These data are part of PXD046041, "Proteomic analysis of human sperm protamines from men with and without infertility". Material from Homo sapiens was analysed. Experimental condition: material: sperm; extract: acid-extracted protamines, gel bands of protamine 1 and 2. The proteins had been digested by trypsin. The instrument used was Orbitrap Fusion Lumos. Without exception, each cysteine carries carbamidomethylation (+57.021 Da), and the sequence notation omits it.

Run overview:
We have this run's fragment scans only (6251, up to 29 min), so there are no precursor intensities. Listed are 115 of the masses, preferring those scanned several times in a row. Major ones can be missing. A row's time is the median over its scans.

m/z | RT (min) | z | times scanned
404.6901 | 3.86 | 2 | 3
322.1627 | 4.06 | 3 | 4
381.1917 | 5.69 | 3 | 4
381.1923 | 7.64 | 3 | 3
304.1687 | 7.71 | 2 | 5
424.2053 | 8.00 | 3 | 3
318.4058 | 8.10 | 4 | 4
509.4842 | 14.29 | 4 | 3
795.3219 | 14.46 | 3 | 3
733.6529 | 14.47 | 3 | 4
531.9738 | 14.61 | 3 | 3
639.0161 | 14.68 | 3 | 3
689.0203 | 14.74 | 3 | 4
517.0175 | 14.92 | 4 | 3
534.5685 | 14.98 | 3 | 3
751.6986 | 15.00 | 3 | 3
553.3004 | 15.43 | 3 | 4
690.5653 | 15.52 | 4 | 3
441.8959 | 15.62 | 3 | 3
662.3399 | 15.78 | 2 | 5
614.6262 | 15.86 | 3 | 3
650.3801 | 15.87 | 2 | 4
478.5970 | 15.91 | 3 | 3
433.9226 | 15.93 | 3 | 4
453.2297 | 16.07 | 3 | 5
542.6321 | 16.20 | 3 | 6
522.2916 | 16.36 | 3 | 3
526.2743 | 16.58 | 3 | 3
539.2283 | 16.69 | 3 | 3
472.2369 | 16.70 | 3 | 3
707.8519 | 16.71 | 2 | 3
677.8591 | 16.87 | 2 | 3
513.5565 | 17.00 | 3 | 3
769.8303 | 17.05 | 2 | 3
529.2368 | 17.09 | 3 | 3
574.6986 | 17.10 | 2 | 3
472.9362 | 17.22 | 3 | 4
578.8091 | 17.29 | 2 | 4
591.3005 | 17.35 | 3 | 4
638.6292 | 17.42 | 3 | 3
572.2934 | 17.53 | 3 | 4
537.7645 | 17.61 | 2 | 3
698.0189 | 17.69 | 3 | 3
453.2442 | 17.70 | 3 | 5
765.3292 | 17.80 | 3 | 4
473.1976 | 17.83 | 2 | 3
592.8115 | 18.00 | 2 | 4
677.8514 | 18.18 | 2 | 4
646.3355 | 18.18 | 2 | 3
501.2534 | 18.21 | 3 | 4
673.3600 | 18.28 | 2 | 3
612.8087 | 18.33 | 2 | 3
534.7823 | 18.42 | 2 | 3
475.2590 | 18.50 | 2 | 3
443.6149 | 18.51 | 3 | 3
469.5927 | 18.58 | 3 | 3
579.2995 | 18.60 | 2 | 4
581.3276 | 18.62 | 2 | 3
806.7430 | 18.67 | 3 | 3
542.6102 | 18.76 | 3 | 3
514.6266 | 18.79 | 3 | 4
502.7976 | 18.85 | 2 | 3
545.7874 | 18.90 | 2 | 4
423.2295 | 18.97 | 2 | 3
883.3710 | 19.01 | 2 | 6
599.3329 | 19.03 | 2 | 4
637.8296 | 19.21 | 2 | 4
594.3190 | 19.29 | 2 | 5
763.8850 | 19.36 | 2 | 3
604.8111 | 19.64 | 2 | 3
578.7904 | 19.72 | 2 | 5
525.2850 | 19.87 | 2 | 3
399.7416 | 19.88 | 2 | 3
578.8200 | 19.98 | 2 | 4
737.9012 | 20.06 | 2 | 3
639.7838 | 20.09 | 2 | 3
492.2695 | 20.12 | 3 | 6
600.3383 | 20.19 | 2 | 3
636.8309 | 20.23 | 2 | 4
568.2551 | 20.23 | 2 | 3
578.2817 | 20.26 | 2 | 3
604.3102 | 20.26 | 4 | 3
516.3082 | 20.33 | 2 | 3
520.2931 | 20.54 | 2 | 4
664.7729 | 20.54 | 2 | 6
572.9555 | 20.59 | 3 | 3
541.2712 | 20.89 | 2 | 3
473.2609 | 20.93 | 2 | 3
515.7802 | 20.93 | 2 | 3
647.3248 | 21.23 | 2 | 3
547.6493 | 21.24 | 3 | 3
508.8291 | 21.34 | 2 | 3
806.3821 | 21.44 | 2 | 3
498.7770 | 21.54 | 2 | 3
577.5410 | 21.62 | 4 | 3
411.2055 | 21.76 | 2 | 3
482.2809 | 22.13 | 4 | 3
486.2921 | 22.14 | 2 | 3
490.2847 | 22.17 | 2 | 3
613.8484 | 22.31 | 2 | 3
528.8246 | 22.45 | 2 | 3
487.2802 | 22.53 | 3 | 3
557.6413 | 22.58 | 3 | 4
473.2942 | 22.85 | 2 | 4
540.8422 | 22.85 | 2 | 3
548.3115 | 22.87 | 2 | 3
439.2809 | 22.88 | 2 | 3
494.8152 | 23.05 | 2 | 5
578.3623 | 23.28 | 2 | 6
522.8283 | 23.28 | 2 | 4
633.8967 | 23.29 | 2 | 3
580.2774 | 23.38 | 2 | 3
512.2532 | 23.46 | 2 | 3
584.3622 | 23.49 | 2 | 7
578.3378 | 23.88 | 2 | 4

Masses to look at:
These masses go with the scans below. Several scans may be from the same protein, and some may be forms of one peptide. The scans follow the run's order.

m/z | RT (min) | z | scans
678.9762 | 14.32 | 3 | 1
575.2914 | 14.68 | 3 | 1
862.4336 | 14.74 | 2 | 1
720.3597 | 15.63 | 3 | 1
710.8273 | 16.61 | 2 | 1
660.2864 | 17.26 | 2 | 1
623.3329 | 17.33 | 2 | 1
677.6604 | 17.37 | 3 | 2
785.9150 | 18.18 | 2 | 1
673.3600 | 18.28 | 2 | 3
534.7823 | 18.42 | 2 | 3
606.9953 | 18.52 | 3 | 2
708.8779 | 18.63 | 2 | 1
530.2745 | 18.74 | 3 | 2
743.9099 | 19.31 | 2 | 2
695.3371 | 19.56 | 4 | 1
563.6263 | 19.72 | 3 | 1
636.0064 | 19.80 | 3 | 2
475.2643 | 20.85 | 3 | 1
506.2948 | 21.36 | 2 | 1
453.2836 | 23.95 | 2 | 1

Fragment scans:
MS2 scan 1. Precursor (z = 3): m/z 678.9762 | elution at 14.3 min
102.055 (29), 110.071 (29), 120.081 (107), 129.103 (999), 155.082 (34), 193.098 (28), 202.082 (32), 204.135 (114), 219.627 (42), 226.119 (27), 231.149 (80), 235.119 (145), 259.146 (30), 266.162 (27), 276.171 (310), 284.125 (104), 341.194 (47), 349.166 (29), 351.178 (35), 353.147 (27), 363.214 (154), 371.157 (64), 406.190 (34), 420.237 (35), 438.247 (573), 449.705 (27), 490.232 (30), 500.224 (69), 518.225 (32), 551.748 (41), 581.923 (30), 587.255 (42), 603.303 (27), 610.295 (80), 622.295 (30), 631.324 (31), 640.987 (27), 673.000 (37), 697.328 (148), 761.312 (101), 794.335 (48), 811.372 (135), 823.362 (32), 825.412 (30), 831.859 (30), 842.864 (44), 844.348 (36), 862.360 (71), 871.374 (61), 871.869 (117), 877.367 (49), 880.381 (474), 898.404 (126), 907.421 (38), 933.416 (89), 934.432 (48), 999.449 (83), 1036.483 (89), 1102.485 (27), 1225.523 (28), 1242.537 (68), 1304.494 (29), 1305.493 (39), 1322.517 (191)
Putative peptide: no peptide assigned

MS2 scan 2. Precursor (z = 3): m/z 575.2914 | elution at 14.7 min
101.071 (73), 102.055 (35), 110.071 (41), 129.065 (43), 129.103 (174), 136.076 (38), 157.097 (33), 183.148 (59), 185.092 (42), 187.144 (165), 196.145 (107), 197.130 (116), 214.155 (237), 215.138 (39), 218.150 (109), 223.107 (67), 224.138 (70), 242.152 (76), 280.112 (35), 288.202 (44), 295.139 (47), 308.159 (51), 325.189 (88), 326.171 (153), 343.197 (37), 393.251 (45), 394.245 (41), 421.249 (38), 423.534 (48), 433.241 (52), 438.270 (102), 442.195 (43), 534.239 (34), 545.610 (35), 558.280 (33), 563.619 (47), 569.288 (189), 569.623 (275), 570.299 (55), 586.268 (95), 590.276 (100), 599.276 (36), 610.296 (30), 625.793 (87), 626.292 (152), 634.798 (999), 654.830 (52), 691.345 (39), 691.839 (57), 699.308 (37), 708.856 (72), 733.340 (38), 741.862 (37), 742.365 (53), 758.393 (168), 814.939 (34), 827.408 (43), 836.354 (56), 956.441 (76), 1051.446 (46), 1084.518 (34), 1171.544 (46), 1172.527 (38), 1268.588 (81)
Putative peptide: QITIPSQEQEHSQKA
Reliability: 99%
Lower-ranked matches: none in contention
Source protein: Semenogelin-1 (SEMG1, P04279)
Fragment matches:
* 218.15 = y2
* 433.24 = y4
* 570.30 = y5
* 827.41 = y7
* 956.44 = y8
* 1084.52 = y9
* 1171.54 = y10
* 586.27 = y10 2+
* 1268.59 = y11
* 634.80 = y11 2+
* 691.35 = y12 2+
* 741.86 = y13 2+
* 242.15 = b2
* 343.20 = b3
* 534.24 = y9-NH3 2+
* 625.79 = y11-H2O 2+
* 626.29 = y11-NH3 2+
* 733.34 = y13-NH3 2+
* 224.14 = b2-H2O
* 325.19 = b3-H2O
* 326.17 = b3-NH3
* 438.27 = b4-H2O
* 101.07 = a1
* 214.16 = a2
* 569.29 = prec-H2O 3+
* 569.62 = prec-NH3 3+
* 157.10 = PS-CO internal
* 185.09 = PS internal
* 187.14 = IT-CO internal
* 197.13 = IT-H2O internal
* 215.14 = IT internal
* 442.20 = PSQE internal
* 102.06 = imm. E
* 110.07 = imm. H
* 742.37 = y13 2+ isotope

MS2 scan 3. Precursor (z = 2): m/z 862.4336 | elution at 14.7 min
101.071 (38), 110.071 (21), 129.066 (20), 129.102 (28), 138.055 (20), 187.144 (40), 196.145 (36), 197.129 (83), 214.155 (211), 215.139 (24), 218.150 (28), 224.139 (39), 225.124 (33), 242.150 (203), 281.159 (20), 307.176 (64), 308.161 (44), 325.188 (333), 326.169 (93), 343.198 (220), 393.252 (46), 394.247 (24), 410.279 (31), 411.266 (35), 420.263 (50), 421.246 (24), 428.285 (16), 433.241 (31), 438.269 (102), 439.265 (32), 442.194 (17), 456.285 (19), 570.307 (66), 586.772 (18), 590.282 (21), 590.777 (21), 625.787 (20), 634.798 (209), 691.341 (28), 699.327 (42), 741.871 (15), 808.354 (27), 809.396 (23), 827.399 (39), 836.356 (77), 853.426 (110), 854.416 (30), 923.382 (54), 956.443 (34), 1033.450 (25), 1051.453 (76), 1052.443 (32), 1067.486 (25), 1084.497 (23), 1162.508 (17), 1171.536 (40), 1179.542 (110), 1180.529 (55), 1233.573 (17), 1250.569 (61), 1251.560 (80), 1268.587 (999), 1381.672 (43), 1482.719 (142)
The same neutral mass as scan 2, at another charge and at about the same time. The peaks in common include scan 2's y7, y8, y9, y10, y11, y11 2+, y12 2+ and y13 2+.
Putative peptide: QITIPSQEQEHSQKA
Reliability: 99%
Lower-ranked matches: none in contention
Source protein: Semenogelin-1 (SEMG1, P04279)
Fragment matches:
* 218.15 = y2
* 433.24 = y4
* 827.40 = y7
* 956.44 = y8
* 1084.50 = y9
* 1171.54 = y10
* 1268.59 = y11
* 634.80 = y11 2+
* 1381.67 = y12
* 691.34 = y12 2+
* 1482.72 = y13
* 741.87 = y13 2+
* 242.15 = b2
* 343.20 = b3
* 456.29 = b4
* 809.40 = y7-H2O
* 1067.49 = y9-NH3
* 1250.57 = y11-H2O
* 1251.56 = y11-NH3
* 625.79 = y11-H2O 2+
* 224.14 = b2-H2O
* 225.12 = b2-NH3
* 325.19 = b3-H2O
* 326.17 = b3-NH3
* 438.27 = b4-H2O
* 101.07 = a1
* 214.16 = a2
* 428.29 = a4
* 853.43 = prec-H2O 2+
* 187.14 = IT-CO internal
* 197.13 = IT-H2O internal
* 215.14 = IT internal
* 442.19 = PSQE internal
* 110.07 = imm. H

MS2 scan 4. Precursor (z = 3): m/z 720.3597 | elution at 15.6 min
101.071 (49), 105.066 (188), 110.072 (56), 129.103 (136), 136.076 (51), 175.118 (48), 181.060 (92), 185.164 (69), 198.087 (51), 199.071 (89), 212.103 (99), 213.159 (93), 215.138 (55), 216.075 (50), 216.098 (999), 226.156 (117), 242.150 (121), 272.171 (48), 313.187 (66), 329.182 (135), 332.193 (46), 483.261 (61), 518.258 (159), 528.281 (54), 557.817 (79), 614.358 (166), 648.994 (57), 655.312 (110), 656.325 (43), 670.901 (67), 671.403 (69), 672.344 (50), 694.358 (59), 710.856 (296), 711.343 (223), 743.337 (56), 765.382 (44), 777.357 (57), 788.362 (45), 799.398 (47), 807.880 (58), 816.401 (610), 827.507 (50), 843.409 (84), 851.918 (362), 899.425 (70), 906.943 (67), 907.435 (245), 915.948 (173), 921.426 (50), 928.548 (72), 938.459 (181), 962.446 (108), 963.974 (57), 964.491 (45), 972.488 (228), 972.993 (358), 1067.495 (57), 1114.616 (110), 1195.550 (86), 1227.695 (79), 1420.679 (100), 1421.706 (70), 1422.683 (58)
Putative peptide: SQIQAPNPKQEPWHGENAK
Reliability: 99%
Lower-ranked matches: none in contention
Source protein: Semenogelin-1 (SEMG1, P04279)
Fragment matches:
* 332.19 = y3
* 518.26 = y5
* 655.31 = y6
* 938.46 = y8
* 1067.50 = y9
* 1195.55 = y10
* 710.86 = y12 2+
* 816.40 = y14 2+
* 851.92 = y15 2+
* 915.95 = y16 2+
* 972.49 = y17 2+
* 216.10 = b2
* 329.18 = b3
* 528.28 = b5
* 129.10 = y1-H2O
* 921.43 = y8-NH3
* 807.88 = y14-NH3 2+
* 843.41 = y15-NH3 2+
* 906.94 = y16-H2O 2+
* 907.44 = y16-NH3 2+
* 963.97 = y17-NH3 2+
* 198.09 = b2-H2O
* 199.07 = b2-NH3
* 212.10 = PN internal
* 226.16 = PK internal
* 242.15 = QI internal
* 313.19 = IQA internal
* 483.26 = PKQE internal
* 694.36 = PNPKQE internal
* 101.07 = imm. Q
* 110.07 = imm. H
* 972.99 = y17 2+ isotope

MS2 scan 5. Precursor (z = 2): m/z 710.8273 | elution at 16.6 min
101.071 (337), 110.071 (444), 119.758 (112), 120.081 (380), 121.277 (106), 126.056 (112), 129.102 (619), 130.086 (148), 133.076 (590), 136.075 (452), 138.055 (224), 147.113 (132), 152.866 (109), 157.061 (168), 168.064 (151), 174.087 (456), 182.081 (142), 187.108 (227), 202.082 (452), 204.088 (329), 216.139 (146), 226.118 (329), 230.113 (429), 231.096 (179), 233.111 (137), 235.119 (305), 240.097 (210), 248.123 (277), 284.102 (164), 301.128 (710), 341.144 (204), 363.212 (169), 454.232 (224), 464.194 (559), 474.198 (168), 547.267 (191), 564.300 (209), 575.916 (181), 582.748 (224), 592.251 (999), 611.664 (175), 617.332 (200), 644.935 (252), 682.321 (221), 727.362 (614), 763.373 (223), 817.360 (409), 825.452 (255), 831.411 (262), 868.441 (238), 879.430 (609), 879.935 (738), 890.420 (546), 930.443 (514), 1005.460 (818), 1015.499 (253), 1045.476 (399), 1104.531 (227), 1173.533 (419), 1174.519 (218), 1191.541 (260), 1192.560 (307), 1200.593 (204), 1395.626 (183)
Putative peptide: YHYQPQLDQQT
Reliability: 99%
Lower-ranked matches: none in contention
Source protein: Protein SPMIP3 (SPMIP3, Q5SVJ3)
Fragment matches:
* 248.12 = y2
* 301.13 = b2
* 464.19 = b3
* 592.25 = b4
* 817.36 = b6
* 930.44 = b7
* 1045.48 = b8
* 1173.53 = b9
* 230.11 = y2-H2O
* 231.10 = y2-NH3
* 454.23 = PQLD internal
* 101.07 = imm. Q
* 110.07 = imm. H
* 136.08 = imm. Y

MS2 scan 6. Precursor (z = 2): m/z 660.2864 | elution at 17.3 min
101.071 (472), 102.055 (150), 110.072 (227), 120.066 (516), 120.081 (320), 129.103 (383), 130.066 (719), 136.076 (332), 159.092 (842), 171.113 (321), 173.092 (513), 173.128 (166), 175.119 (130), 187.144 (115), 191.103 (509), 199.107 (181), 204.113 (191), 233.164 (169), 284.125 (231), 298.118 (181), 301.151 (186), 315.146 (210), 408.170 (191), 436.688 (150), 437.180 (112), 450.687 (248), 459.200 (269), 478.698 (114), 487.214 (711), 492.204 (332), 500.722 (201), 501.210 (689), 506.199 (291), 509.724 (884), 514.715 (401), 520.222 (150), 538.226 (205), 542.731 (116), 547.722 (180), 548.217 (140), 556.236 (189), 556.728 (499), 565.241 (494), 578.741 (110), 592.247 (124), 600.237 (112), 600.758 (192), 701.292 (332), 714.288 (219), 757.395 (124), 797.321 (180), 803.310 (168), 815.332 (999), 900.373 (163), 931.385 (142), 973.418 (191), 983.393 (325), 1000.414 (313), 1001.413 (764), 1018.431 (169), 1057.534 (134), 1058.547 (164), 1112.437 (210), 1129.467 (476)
Putative peptide: TPSDHYNWQAT
Reliability: 99%
Lower-ranked matches: none in contention
Source protein: Protein-glutamine gamma-glutamyltransferase 4 (TGM4, P49221)
Fragment matches:
* 120.07 = y1
* 191.10 = y2
* 199.11 = b2
* 538.23 = b5
* 701.29 = b6
* 815.33 = b7
* 408.17 = b7 2+
* 1001.41 = b8
* 501.21 = b8 2+
* 1129.47 = b9
* 565.24 = b9 2+
* 600.76 = b10 2+
* 102.06 = y1-H2O
* 173.09 = y2-H2O
* 301.15 = y3-H2O
* 797.32 = b7-H2O
* 983.39 = b8-H2O
* 492.20 = b8-H2O 2+
* 1112.44 = b9-NH3
* 556.24 = b9-H2O 2+
* 556.73 = b9-NH3 2+
* 592.25 = b10-NH3 2+
* 171.11 = a2
* 973.42 = a8
* 315.15 = WQ internal
* 437.18 = PSDH internal
* 714.29 = PSDHYN internal
* 101.07 = imm. Q
* 110.07 = imm. H
* 136.08 = imm. Y
* 159.09 = imm. W

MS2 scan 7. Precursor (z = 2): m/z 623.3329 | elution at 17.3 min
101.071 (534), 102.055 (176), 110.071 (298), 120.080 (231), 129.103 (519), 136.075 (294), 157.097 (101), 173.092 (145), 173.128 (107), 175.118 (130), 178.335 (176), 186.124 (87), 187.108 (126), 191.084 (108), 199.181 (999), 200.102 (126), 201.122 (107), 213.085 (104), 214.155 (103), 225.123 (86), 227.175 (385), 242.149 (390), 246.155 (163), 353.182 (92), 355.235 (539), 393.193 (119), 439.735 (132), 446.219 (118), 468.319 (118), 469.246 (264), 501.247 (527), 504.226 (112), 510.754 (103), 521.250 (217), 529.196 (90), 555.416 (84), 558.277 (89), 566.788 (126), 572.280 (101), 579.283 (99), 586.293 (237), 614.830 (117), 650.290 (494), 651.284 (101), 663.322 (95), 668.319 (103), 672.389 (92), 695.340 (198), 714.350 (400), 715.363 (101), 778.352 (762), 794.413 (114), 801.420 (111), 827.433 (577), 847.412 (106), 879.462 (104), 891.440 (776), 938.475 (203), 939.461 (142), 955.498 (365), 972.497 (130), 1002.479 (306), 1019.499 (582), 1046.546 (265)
Putative peptide: LLQLQEQM(+15.99)RA
Reliability: 99%
Lower-ranked matches: none in contention
Source protein: Desmoplakin (DSP, P15924)
Fragment matches:
* 246.16 = y2
* 393.19 = y3
* 521.25 = y4
* 650.29 = y5
* 778.35 = y6
* 891.44 = y7
* 446.22 = y7 2+
* 1019.50 = y8
* 566.79 = y9 2+
* 227.18 = b2
* 355.24 = b3
* 468.32 = b4
* 504.23 = y4-NH3
* 586.29 = y5-CH4SO
* 714.35 = y6-CH4SO
* 827.43 = y7-CH4SO
* 955.50 = y8-CH4SO
* 1002.48 = y8-NH3
* 501.25 = y8-H2O 2+
* 558.28 = y9-NH3 2+
* 199.18 = a2
* 614.83 = prec-NH3 2+
* 214.16 = LQ-CO internal
* 242.15 = LQ internal
* 101.07 = imm. Q
* 102.06 = imm. E

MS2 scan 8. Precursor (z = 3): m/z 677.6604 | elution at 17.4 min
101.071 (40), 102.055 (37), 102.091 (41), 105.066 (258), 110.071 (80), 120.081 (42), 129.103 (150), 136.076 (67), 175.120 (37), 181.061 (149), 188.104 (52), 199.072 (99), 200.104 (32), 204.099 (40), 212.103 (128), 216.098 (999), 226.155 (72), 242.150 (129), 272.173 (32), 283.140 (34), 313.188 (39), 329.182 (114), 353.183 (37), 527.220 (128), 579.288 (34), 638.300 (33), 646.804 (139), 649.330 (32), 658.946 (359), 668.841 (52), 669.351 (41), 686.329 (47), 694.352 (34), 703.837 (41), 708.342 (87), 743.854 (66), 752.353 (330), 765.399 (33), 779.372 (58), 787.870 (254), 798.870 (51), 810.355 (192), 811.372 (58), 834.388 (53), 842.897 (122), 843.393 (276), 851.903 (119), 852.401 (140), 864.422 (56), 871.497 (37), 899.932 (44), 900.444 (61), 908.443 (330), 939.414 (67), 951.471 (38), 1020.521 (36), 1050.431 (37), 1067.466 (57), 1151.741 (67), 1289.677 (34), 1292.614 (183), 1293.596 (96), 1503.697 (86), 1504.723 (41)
Against scan 4, the neutral mass is about 128.10 Da lighter. The peaks in common include scan 4's b2 and b3. Shifted by that mass: that scan's y3 to 204.10 (y2 here), y6 to 527.22 (y5 here), y8 to 810.36 (y7 here), y9 to 939.41 (y8 here), y10 to 1067.47 (y9 here).
Putative peptide: SQIQAPNPKQEPWHGENA
Reliability: 99%
Lower-ranked matches: none in contention
Source protein: Semenogelin-1 (SEMG1, P04279)
Fragment matches:
* 204.10 = y2
* 527.22 = y5
* 810.36 = y7
* 939.41 = y8
* 1067.47 = y9
* 1292.61 = y11
* 646.80 = y11 2+
* 703.84 = y12 2+
* 1503.70 = y13
* 752.35 = y13 2+
* 787.87 = y14 2+
* 851.90 = y15 2+
* 908.44 = y16 2+
* 216.10 = b2
* 329.18 = b3
* 1050.43 = y9-NH3
* 638.30 = y11-NH3 2+
* 743.85 = y13-NH3 2+
* 779.37 = y14-NH3 2+
* 842.90 = y15-H2O 2+
* 843.39 = y15-NH3 2+
* 899.93 = y16-NH3 2+
* 199.07 = b2-NH3
* 188.10 = a2
* 200.10 = QA internal
* 212.10 = PN internal
* 226.16 = PK internal
* 242.15 = QI internal
* 283.14 = APN internal
* 313.19 = IQA internal
* 694.35 = PNPKQE internal
* 101.07 = imm. Q
* 102.06 = imm. E
* 110.07 = imm. H
* 852.40 = y15 2+ isotope

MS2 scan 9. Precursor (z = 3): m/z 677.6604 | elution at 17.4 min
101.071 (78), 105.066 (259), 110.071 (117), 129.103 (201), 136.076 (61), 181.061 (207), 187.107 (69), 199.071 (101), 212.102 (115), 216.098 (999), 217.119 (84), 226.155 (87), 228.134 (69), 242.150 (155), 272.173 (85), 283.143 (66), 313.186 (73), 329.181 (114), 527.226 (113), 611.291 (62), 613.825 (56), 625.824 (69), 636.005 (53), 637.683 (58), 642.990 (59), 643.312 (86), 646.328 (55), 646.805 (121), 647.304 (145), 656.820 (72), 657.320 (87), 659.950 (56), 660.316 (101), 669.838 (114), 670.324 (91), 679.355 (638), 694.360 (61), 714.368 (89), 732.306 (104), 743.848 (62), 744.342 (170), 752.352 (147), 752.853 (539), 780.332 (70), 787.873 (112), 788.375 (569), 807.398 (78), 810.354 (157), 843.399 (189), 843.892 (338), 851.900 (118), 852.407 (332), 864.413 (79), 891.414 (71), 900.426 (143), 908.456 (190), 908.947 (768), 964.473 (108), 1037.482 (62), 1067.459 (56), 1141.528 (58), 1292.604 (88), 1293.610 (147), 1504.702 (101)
Same precursor as scan 8 and at about the same time. The peaks in common include scan 8's y7, y9, y11, y11 2+, y13 2+, y14 2+, y15 2+ and y16 2+.
Putative peptide: SQIQAPNPKQEPWHGENA
Reliability: 90%
Lower-ranked matches: none in contention
Source protein: Semenogelin-1 (SEMG1, P04279)
Fragment matches:
* 527.23 = y5
* 810.35 = y7
* 1067.46 = y9
* 1292.60 = y11
* 646.81 = y11 2+
* 752.35 = y13 2+
* 787.87 = y14 2+
* 851.90 = y15 2+
* 908.46 = y16 2+
* 216.10 = b2
* 329.18 = b3
* 743.85 = y13-NH3 2+
* 843.40 = y15-NH3 2+
* 199.07 = b2-NH3
* 283.14 = APN internal
* 313.19 = IQA internal
* 101.07 = imm. Q
* 110.07 = imm. H
* 647.30 = y11 2+ isotope

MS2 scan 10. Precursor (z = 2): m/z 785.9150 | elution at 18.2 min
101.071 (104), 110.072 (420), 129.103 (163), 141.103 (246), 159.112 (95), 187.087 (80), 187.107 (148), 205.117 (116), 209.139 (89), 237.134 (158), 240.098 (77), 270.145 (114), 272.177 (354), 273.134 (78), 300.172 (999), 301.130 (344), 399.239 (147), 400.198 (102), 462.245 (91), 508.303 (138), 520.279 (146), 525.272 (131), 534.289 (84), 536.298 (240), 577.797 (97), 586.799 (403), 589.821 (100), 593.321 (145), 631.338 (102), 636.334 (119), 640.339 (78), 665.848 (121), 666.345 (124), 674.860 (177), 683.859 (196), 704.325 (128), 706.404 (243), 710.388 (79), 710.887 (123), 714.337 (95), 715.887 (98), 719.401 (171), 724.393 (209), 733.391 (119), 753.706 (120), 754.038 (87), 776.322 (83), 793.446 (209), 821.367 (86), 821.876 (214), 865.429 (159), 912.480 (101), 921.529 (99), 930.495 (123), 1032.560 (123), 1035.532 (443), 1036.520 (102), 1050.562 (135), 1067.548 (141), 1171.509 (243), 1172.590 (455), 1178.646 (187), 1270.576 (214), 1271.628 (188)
Putative peptide: LWVHGLSKEQTSVS
Reliability: 99%
Lower-ranked matches: none in contention
Source protein: Semenogelin-1 (SEMG1, P04279)
Fragment matches:
* 205.12 = y2
* 865.43 = y8
* 1035.53 = y10
* 1172.59 = y11
* 586.80 = y11 2+
* 636.33 = y12 2+
* 300.17 = b2
* 399.24 = b3
* 536.30 = b4
* 593.32 = b5
* 706.40 = b6
* 793.45 = b7
* 921.53 = b8
* 1050.56 = b9
* 1178.65 = b10
* 589.82 = b10 2+
* 640.34 = b11 2+
* 683.86 = b12 2+
* 733.39 = b13 2+
* 187.11 = y2-H2O
* 577.80 = y11-H2O 2+
* 1032.56 = b9-H2O
* 631.34 = b11-H2O 2+
* 674.86 = b12-H2O 2+
* 724.39 = b13-H2O 2+
* 272.18 = a2
* 508.30 = a4
* 209.14 = VH-CO internal
* 237.13 = VH internal
* 101.07 = imm. Q
* 110.07 = imm. H

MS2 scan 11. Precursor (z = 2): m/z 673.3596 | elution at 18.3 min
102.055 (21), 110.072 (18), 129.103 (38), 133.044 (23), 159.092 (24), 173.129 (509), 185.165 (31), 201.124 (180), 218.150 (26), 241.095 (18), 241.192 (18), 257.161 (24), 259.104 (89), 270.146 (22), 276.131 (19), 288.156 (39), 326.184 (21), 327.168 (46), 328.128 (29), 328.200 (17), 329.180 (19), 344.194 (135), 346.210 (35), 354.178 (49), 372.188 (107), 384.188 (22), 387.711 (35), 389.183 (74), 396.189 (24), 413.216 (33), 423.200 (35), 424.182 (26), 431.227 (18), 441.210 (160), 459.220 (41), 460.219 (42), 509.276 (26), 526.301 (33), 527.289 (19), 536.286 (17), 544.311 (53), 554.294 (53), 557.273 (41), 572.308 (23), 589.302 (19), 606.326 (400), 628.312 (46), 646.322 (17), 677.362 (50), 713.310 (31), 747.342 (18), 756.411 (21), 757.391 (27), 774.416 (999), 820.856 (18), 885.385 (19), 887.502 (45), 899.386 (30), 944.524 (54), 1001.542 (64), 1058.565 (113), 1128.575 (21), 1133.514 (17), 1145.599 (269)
Putative peptide: SISGGGLPAPYQAK
Reliability: 99%
Lower-ranked matches: none in contention
Source protein: Carbonic anhydrase 4 (CA4, P22748)
Fragment matches:
* 218.15 = y2
* 346.21 = y3
* 509.28 = y4
* 606.33 = y5
* 677.36 = y6
* 774.42 = y7
* 387.71 = y7 2+
* 887.50 = y8
* 944.52 = y9
* 1001.54 = y10
* 1058.57 = y11
* 1145.60 = y12
* 201.12 = b2
* 288.16 = b3
* 459.22 = b6
* 572.31 = b7
* 1128.58 = b12
* 129.10 = y1-H2O
* 328.20 = y3-H2O
* 329.18 = y3-NH3
* 589.30 = y5-NH3
* 757.39 = y7-NH3
* 270.15 = b3-H2O
* 327.17 = b4-H2O
* 384.19 = b5-H2O
* 441.21 = b6-H2O
* 554.29 = b7-H2O
* 173.13 = a2
* 431.23 = a6
* 544.31 = a7
* 259.10 = SGGG internal
* 389.18 = PYQ internal
* 460.22 = APYQ internal
* 557.27 = PAPYQ internal
* 628.31 = PAPYQA internal

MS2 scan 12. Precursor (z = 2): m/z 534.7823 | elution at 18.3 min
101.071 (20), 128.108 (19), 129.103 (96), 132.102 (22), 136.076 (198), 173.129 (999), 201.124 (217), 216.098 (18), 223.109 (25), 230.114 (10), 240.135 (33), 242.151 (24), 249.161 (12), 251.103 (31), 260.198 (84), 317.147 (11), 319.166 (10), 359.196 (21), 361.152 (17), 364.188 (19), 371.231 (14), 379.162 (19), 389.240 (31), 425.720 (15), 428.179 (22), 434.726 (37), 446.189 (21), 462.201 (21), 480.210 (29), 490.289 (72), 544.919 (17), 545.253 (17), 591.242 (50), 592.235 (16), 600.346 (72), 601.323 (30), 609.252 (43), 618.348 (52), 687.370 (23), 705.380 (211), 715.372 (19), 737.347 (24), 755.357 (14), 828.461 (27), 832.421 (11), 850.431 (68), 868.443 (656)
Putative peptide: SIYSQTEKL
Reliability: 99%
Lower-ranked matches: none in contention
Source protein: Semenogelin-1 (SEMG1, P04279)
Fragment matches:
* 132.10 = y1
* 260.20 = y2
* 389.24 = y3
* 490.29 = y4
* 618.35 = y5
* 705.38 = y6
* 868.44 = y7
* 434.73 = y7 2+
* 201.12 = b2
* 364.19 = b3
* 371.23 = y3-H2O
* 601.32 = y5-NH3
* 687.37 = y6-H2O
* 850.43 = y7-H2O
* 425.72 = y7-H2O 2+
* 173.13 = a2
* 216.10 = SQ internal
* 223.11 = YS-CO internal
* 230.11 = QT internal
* 251.10 = YS internal
* 317.15 = SQT internal
* 359.20 = TEK internal
* 361.15 = YSQ-H2O internal
* 379.16 = YSQ internal
* 446.19 = SQTE internal
* 480.21 = YSQT internal
* 101.07 = imm. Q
* 136.08 = imm. Y

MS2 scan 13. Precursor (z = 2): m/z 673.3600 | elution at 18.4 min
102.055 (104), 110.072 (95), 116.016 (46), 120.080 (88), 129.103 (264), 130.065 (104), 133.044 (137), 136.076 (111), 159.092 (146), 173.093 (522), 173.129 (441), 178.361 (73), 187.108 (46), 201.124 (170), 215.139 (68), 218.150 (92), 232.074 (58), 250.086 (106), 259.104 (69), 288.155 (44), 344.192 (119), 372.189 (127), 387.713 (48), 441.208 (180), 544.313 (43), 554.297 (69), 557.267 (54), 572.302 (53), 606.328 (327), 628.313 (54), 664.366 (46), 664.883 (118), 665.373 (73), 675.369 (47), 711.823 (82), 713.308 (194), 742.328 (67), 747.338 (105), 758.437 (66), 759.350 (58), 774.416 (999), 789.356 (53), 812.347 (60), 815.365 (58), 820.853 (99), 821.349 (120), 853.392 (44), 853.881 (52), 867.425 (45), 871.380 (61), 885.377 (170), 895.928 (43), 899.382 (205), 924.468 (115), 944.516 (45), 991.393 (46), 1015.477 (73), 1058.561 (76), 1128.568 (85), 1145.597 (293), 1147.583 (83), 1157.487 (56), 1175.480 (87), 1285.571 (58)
The same precursor as scan 11 and at about the same time. The peaks in common include that scan's b12, y2, y5, y7, y7 2+, y9, y11 and y12.
Putative peptide: SISGGGLPAPYQAK
Reliability: 80%
Lower-ranked matches: none in contention
Source protein: Carbonic anhydrase 4 (CA4, P22748), if the peptide is right
Fragment matches:
* 218.15 = y2
* 606.33 = y5
* 774.42 = y7
* 387.71 = y7 2+
* 944.52 = y9
* 1058.56 = y11
* 1145.60 = y12
* 201.12 = b2
* 288.16 = b3
* 572.30 = b7
* 1128.57 = b12
* 129.10 = y1-H2O
* 441.21 = b6-H2O
* 554.30 = b7-H2O
* 173.13 = a2
* 259.10 = SGGG internal
* 628.31 = PAPYQA internal
* 136.08 = imm. Y

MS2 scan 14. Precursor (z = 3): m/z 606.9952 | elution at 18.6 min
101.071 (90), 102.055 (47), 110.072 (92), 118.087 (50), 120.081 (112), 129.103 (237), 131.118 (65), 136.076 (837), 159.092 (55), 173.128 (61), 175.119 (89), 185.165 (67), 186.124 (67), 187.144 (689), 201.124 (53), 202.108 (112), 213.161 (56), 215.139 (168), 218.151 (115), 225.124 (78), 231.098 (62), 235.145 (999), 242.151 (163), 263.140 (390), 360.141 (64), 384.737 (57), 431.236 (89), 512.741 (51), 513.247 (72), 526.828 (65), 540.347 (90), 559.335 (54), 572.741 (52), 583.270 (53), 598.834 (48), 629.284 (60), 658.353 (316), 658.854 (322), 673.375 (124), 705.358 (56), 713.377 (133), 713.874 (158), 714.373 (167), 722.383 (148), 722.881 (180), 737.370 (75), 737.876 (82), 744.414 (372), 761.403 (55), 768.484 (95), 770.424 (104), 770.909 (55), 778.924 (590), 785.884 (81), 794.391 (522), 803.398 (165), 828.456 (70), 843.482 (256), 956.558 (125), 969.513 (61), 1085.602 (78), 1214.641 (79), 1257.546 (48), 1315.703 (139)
Putative peptide: YVLQTEELVANKQQR
Reliability: 99%
Lower-ranked matches: none in contention
Source protein: Semenogelin-1 (SEMG1, P04279)
Fragment matches:
* 175.12 = y1
* 431.24 = y3
* 559.34 = y4
* 673.38 = y5
* 744.41 = y6
* 843.48 = y7
* 956.56 = y8
* 1085.60 = y9
* 1214.64 = y10
* 1315.70 = y11
* 658.35 = y11 2+
* 722.38 = y12 2+
* 778.92 = y13 2+
* 828.46 = y14 2+
* 263.14 = b2
* 713.38 = y12-H2O 2+
* 713.87 = y12-NH3 2+
* 235.15 = a2
* 185.17 = VL-CO internal
* 213.16 = VL internal
* 231.10 = TE internal
* 242.15 = LQ internal
* 360.14 = TEE internal
* 101.07 = imm. Q
* 102.06 = imm. E
* 136.08 = imm. Y
* 658.85 = y11 2+ isotope
* 714.37 = y12-NH3 2+ isotope
* 722.88 = y12 2+ isotope

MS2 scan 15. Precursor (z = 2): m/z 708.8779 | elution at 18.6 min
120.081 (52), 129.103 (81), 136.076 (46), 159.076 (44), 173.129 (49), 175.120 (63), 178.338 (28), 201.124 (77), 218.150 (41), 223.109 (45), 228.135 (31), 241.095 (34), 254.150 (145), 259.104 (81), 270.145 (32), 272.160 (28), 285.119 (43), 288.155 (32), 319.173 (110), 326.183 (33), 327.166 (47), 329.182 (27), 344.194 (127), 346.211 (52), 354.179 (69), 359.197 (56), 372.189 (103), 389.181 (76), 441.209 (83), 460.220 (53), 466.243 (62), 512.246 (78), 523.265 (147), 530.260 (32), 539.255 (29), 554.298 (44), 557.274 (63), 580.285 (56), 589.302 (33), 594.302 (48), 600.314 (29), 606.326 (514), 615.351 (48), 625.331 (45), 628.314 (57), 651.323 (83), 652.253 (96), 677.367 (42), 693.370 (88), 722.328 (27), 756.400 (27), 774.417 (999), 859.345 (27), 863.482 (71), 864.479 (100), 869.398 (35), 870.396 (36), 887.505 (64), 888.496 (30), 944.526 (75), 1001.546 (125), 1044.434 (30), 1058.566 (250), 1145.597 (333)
Against scan 11, this peptide measures about 71.04 Da heavier. Shared peaks include scan 11's y5, y6, y7, y8, y9, y10, y11 and y12. Shifted by that mass: that scan's b2 to 272.16 (b3 here), b3 to 359.20 (b4 here), b6 to 530.26 (b7 here).
Putative peptide: ASISGGGLPAPYQAK
Reliability: 99%
Lower-ranked matches: none in contention
Source protein: Carbonic anhydrase 4 (CA4, P22748)
Fragment matches:
* 218.15 = y2
* 346.21 = y3
* 606.33 = y5
* 677.37 = y6
* 774.42 = y7
* 887.51 = y8
* 944.53 = y9
* 1001.55 = y10
* 1058.57 = y11
* 1145.60 = y12
* 159.08 = b2
* 272.16 = b3
* 359.20 = b4
* 530.26 = b7
* 129.10 = y1-H2O
* 201.12 = y2-NH3
* 329.18 = y3-NH3
* 589.30 = y5-NH3
* 254.15 = b3-H2O
* 512.25 = b7-H2O
* 625.33 = b8-H2O
* 228.14 = GGL internal
* 259.10 = SGGG internal
* 270.15 = SIS-H2O internal
* 288.16 = SIS internal
* 389.18 = PYQ internal
* 460.22 = APYQ internal
* 557.27 = PAPYQ internal
* 628.31 = PAPYQA internal
* 136.08 = imm. Y

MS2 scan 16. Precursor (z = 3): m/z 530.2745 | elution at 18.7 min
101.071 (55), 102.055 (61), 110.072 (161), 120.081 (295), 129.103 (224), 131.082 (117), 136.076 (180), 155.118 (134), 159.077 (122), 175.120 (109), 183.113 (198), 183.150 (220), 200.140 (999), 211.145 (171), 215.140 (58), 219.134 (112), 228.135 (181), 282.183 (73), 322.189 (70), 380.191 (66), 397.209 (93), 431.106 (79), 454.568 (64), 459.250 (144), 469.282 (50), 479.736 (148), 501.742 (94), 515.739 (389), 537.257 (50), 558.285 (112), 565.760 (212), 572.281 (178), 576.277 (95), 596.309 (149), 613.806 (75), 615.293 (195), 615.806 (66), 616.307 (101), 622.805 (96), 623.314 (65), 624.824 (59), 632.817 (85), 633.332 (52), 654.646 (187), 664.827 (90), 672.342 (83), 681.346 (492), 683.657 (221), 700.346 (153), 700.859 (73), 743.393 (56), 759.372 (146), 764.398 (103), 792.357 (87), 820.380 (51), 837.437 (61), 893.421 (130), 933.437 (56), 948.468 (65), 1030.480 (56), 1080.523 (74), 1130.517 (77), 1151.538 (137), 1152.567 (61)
Putative peptide: NLPLADQGSSHHITV
Reliability: 99%
Lower-ranked matches: none in contention
Source protein: Desmoplakin (DSP, P15924)
Fragment matches:
* 219.13 = y2
* 469.28 = y4
* 1080.52 = y10
* 1151.54 = y11
* 576.28 = y11 2+
* 632.82 = y12 2+
* 681.35 = y13 2+
* 454.57 = y13 3+
* 228.14 = b2
* 948.47 = y9-NH3
* 672.34 = y13-H2O 2+
* 200.14 = a2
* 282.18 = PLA internal
* 397.21 = PLAD internal
* 101.07 = imm. Q
* 110.07 = imm. H

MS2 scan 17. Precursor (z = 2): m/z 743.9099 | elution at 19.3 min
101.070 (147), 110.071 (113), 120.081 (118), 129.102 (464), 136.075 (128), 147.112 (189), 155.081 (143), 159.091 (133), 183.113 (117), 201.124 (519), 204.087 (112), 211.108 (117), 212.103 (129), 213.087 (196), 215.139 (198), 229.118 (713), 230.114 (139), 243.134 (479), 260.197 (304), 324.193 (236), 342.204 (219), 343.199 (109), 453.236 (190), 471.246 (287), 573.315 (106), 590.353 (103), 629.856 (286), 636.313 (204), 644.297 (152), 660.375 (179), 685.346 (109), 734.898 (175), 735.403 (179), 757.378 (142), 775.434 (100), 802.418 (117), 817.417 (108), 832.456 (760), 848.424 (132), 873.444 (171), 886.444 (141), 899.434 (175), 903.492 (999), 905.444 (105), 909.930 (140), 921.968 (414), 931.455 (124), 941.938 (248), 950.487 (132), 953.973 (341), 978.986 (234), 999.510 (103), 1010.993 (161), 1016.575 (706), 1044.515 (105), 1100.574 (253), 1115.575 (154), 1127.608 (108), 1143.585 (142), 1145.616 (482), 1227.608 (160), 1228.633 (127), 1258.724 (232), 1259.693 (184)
Putative peptide: EVLELAGNASKDLK
Reliability: 99%
Lower-ranked matches: none in contention
Source protein: Histone H2A.Z (H2AZ1, P0C0S5) (or a close relative)
Fragment matches:
* 147.11 = y1
* 260.20 = y2
* 590.35 = y5
* 775.43 = y7
* 832.46 = y8
* 903.49 = y9
* 1016.58 = y10
* 1145.62 = y11
* 573.32 = y11 2+
* 629.86 = y12 2+
* 229.12 = b2
* 342.20 = b3
* 471.25 = b4
* 129.10 = y1-H2O
* 1127.61 = y11-H2O
* 211.11 = b2-H2O
* 324.19 = b3-H2O
* 453.24 = b4-H2O
* 201.12 = a2
* 734.90 = prec-H2O 2+
* 735.40 = prec-NH3 2+
* 215.14 = LE-CO internal
* 243.13 = LE internal

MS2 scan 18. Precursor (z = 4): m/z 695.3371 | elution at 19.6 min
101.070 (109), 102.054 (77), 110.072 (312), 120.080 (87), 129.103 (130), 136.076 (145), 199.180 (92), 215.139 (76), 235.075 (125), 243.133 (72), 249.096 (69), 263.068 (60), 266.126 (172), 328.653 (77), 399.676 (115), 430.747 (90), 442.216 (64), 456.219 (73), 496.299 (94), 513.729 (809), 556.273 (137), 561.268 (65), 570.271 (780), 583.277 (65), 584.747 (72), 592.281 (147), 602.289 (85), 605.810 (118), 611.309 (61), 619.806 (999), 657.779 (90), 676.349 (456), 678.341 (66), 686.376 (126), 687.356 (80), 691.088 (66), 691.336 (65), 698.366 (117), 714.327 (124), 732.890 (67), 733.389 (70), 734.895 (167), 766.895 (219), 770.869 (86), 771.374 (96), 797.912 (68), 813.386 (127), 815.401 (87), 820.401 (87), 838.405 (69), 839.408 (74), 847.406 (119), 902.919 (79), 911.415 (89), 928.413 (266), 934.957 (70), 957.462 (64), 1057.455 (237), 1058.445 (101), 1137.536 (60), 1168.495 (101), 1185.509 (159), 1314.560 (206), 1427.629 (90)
Putative peptide: HQHGSHGGLDIVIIEQEDDSDRHLA
Reliability: 99%
Lower-ranked matches: none in contention
Source protein: Semenogelin-1 (SEMG1, P04279)
Fragment matches:
* 496.30 = y4
* 698.37 = y6
* 813.39 = y7
* 928.41 = y8
* 1057.46 = y9
* 1185.51 = y10
* 1314.56 = y11
* 657.78 = y11 2+
* 1427.63 = y12
* 714.33 = y12 2+
* 770.87 = y13 2+
* 820.40 = y14 2+
* 838.41 = y23 3+
* 266.13 = b2
* 399.68 = b8 2+
* 911.42 = b9
* 456.22 = b9 2+
* 513.73 = b10 2+
* 570.27 = b11 2+
* 619.81 = b12 2+
* 676.35 = b13 2+
* 732.89 = b14 2+
* 1168.50 = y10-NH3
* 584.75 = y10-NH3 2+
* 249.10 = b2-NH3
* 561.27 = b11-H2O 2+
* 691.09 = prec-NH3 4+
* 215.14 = IE-CO internal
* 243.13 = IE internal
* 101.07 = imm. Q
* 102.05 = imm. E
* 110.07 = imm. H
* 691.34 = prec-NH3 4+ isotope
* 733.39 = b14 2+ isotope
* 771.37 = y13 2+ isotope

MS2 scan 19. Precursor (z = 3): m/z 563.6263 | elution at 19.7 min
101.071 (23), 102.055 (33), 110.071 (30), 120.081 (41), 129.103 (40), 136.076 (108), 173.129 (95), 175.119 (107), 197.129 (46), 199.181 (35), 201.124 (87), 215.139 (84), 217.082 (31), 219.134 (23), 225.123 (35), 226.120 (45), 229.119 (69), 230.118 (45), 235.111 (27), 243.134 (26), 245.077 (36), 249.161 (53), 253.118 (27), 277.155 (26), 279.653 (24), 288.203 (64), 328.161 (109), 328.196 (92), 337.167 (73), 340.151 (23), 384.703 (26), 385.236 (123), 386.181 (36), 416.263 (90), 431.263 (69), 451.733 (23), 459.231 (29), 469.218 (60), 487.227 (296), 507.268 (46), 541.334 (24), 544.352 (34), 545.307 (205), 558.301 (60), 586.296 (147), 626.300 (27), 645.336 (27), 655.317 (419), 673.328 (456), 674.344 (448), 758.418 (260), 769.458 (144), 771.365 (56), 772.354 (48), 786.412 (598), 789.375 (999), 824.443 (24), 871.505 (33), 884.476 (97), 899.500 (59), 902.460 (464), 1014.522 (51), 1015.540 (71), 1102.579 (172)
Putative peptide: KHPGGRGN(+0.98)AGGLHHHR
Reliability: 20%
Lower-ranked matches: KHPGGRGNAGGLHHHR via the M+1 peak, 10%
Source protein: Large ribosomal subunit protein uL15 (RPL27A, P46776), if the peptide is right
Fragment matches (top candidate):
* 175.12 = y1
* 225.12 = y3 2+
* 586.30 = y4
* 884.48 = y8
* 655.32 = y13-NH3 2+
* 487.23 = b11-NH3 2+
* 110.07 = imm. H

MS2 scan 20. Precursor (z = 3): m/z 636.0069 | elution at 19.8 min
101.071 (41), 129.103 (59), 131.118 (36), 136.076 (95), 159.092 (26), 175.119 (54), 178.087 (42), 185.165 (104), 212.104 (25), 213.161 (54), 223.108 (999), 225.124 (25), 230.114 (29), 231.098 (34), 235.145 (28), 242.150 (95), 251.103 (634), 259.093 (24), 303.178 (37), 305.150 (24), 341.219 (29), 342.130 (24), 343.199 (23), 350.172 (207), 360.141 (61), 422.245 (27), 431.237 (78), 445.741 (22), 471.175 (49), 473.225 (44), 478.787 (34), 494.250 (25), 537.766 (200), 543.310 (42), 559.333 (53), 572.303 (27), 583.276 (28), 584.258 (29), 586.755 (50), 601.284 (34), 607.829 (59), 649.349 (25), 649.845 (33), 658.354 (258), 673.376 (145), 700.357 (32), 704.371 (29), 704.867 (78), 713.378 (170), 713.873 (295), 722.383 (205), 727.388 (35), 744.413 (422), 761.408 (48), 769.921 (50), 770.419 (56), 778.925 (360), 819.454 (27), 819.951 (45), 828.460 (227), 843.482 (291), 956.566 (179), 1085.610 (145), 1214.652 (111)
Compared with scan 14, the neutral mass is about 87.04 Da heavier. The peaks in common include scan 14's y7, y8, y9, y10, y11 2+, y12 2+, y13 2+ and y14 2+. Moved by the same mass: that scan's b2 to 350.17 (b3 here).
Putative peptide: SYVLQTEELVANKQQR
Reliability: 99%
Lower-ranked matches: none in contention
Source protein: Semenogelin-1 (SEMG1, P04279)
Fragment matches:
* 175.12 = y1
* 303.18 = y2
* 431.24 = y3
* 559.33 = y4
* 673.38 = y5
* 744.41 = y6
* 843.48 = y7
* 422.25 = y7 2+
* 956.57 = y8
* 478.79 = y8 2+
* 1085.61 = y9
* 543.31 = y9 2+
* 1214.65 = y10
* 607.83 = y10 2+
* 658.35 = y11 2+
* 722.38 = y12 2+
* 778.93 = y13 2+
* 828.46 = y14 2+
* 251.10 = b2
* 350.17 = b3
* 727.39 = y6-NH3
* 649.35 = y11-H2O 2+
* 649.85 = y11-NH3 2+
* 713.38 = y12-H2O 2+
* 713.87 = y12-NH3 2+
* 769.92 = y13-H2O 2+
* 770.42 = y13-NH3 2+
* 819.45 = y14-H2O 2+
* 819.95 = y14-NH3 2+
* 223.11 = a2
* 185.17 = VL-CO internal
* 212.10 = QT-H2O internal
* 213.16 = VL internal
* 230.11 = QT internal
* 231.10 = TE internal
* 242.15 = LQ internal
* 259.09 = EE internal
* 341.22 = VLQ internal
* 342.13 = TEE-H2O internal
* 343.20 = LQT internal
* 360.14 = TEE internal
* 473.23 = TEEL internal
* 101.07 = imm. Q
* 136.08 = imm. Y

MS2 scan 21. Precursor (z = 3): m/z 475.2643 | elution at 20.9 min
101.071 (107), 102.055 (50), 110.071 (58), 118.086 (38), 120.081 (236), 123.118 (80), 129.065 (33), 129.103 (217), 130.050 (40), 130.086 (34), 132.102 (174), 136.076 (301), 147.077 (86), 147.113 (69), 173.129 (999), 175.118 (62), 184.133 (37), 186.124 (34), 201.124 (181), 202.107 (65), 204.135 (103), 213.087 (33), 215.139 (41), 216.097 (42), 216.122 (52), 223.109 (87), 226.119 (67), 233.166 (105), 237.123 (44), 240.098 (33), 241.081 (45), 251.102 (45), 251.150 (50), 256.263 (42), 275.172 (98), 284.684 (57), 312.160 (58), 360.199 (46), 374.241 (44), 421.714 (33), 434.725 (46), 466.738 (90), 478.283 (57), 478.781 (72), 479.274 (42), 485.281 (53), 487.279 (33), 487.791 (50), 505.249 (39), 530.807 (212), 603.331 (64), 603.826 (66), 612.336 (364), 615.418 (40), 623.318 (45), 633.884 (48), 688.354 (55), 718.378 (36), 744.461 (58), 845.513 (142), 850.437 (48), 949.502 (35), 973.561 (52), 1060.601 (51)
Compared with scan 12, this peptide measures about 355.22 Da heavier. The peaks in common include scan 12's b2. Shifted by that mass: scan 12's y2 to 615.42 (y6 here), y3 to 744.46 (y7 here), y4 to 845.51 (y8 here), y5 to 973.56 (y9 here), y6 to 1060.60 (y10 here).
Putative peptide: SIYSQTEKLVAGK
Reliability: 99%
Lower-ranked matches: none in contention
Source protein: Semenogelin-1 (SEMG1, P04279)
Fragment matches:
* 147.11 = y1
* 204.14 = y2
* 275.17 = y3
* 374.24 = y4
* 615.42 = y6
* 744.46 = y7
* 845.51 = y8
* 973.56 = y9
* 1060.60 = y10
* 530.81 = y10 2+
* 612.34 = y11 2+
* 201.12 = b2
* 129.10 = y1-H2O
* 130.09 = y1-NH3
* 186.12 = y2-H2O
* 478.28 = y9-H2O 2+
* 478.78 = y9-NH3 2+
* 603.33 = y11-H2O 2+
* 603.83 = y11-NH3 2+
* 173.13 = a2
* 129.07 = AG internal
* 216.10 = SQ internal
* 223.11 = YS-CO internal
* 251.10 = YS internal
* 101.07 = imm. Q
* 102.06 = imm. E
* 136.08 = imm. Y

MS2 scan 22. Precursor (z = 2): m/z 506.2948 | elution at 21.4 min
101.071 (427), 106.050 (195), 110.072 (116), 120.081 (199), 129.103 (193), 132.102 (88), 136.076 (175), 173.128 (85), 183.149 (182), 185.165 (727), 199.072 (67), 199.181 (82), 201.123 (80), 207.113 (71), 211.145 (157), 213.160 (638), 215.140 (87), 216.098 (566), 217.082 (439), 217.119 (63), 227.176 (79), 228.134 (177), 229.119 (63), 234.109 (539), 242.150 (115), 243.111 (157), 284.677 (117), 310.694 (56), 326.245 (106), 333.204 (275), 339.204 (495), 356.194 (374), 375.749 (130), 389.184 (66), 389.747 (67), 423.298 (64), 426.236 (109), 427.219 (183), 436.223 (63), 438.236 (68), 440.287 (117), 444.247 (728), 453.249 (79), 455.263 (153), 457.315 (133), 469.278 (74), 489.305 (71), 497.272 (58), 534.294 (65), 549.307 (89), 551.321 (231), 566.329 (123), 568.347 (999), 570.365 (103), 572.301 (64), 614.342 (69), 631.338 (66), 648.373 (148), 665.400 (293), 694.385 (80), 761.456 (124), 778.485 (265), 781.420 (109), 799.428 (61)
Putative peptide: LVLNQPLQS
Reliability: 99%
Lower-ranked matches: none in contention
Source protein: Protein-glutamine gamma-glutamyltransferase 4 (TGM4, P49221)
Fragment matches:
* 106.05 = y1
* 234.11 = y2
* 444.25 = y4
* 572.30 = y5
* 799.43 = y7
* 213.16 = b2
* 326.25 = b3
* 440.29 = b4
* 568.35 = b5
* 665.40 = b6
* 778.49 = b7
* 216.10 = y2-H2O
* 217.08 = y2-NH3
* 426.24 = y4-H2O
* 427.22 = y4-NH3
* 781.42 = y7-H2O
* 551.32 = b5-NH3
* 648.37 = b6-NH3
* 761.46 = b7-NH3
* 185.17 = a2
* 183.15 = PL-CO internal
* 211.15 = PL internal
* 228.13 = LN internal
* 242.15 = LQ internal
* 243.11 = NQ internal
* 339.20 = QPL internal
* 356.19 = LNQ internal
* 453.25 = LNQP internal
* 455.26 = VLNQ internal
* 101.07 = imm. Q

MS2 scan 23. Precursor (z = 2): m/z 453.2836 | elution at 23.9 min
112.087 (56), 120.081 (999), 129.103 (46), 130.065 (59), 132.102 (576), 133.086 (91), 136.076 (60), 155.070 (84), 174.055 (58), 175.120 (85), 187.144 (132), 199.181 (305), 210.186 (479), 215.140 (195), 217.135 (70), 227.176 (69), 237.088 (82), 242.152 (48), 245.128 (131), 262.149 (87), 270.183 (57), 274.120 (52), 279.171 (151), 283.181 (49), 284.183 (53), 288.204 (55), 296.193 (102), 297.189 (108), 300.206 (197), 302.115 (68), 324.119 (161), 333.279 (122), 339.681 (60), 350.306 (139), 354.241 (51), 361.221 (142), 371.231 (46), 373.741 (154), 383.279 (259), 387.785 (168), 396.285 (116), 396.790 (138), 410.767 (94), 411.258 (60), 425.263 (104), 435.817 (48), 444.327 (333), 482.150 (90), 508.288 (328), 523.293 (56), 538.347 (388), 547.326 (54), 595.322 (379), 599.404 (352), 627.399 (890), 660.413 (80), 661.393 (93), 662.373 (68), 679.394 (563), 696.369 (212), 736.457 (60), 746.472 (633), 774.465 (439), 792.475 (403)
Putative peptide: IIRPFFL
Reliability: 45%
Lower-ranked matches: LLRPFFL, 45%
Source protein: Receptor expression-enhancing protein 5 (REEP5, Q00765) (or a close relative)
Fragment matches (top candidate):
* 132.10 = y1
* 279.17 = y2
* 523.29 = y4
* 679.39 = y5
* 792.48 = y6
* 227.18 = b2
* 383.28 = b3
* 627.40 = b5
* 774.47 = b6
* 662.37 = y5-NH3
* 199.18 = a2
* 599.40 = a5
* 746.47 = a6
* 217.14 = PF-CO internal
* 245.13 = PF internal
* 112.09 = imm. R-NH3
* 120.08 = imm. F

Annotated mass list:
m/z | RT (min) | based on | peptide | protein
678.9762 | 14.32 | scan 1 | no label | -
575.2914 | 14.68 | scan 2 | QITIPSQEQEHSQKA | SEMG1
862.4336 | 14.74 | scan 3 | QITIPSQEQEHSQKA | SEMG1
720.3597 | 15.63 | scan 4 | SQIQAPNPKQEPWHGENAK | SEMG1
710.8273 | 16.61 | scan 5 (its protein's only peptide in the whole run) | YHYQPQLDQQT | SPMIP3 (rests on one peptide)
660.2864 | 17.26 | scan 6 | TPSDHYNWQAT | TGM4
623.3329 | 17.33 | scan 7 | LLQLQEQM(+15.99)RA | DSP
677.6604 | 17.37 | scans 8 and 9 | SQIQAPNPKQEPWHGENA | SEMG1
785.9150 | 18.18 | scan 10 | LWVHGLSKEQTSVS | SEMG1
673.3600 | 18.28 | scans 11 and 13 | SISGGGLPAPYQAK | CA4
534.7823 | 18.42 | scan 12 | SIYSQTEKL | SEMG1
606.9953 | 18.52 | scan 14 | YVLQTEELVANKQQR | SEMG1
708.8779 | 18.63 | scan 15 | ASISGGGLPAPYQAK | CA4
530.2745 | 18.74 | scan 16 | NLPLADQGSSHHITV | DSP
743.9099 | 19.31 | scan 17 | EVLELAGNASKDLK | H2AZ1 (or a close relative)
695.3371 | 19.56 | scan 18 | HQHGSHGGLDIVIIEQEDDSDRHLA | SEMG1
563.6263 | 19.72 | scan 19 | KHPGGRGN(+0.98)AGGLHHHR (only a guess) | RPL27A, if the peptide is right
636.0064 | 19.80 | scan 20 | SYVLQTEELVANKQQR | SEMG1
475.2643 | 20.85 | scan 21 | SIYSQTEKLVAGK | SEMG1
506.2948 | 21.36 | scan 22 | LVLNQPLQS | TGM4
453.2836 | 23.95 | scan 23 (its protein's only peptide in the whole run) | IIRPFFL (I or L uncertain) | REEP5 (or a close relative) (rests on one peptide)

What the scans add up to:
- Scans 2, 3, 4, 8, 9, 10, 12, 14, 18, 20 and 21: 9 peptides of Semenogelin-1 (SEMG1, P04279). These scans cover residues 166-179, 193-208, 329-343, 373-404 and 426-450 of its 462 residues.
- Scans 6 and 22: 2 peptides of Protein-glutamine gamma-glutamyltransferase 4 (TGM4, P49221). These scans cover residues 46-54 and 82-92 of its 684 residues.
- Scans 7 and 16: 2 peptides of Desmoplakin (DSP, P15924). These scans cover residues 142-151 and 690-704 of its 2871 residues.
- Scans 11 and 15: 2 peptides of Carbonic anhydrase 4 (CA4, P22748). These scans cover residues 98-112 of its 312 residues. Scan 13 may belong here too.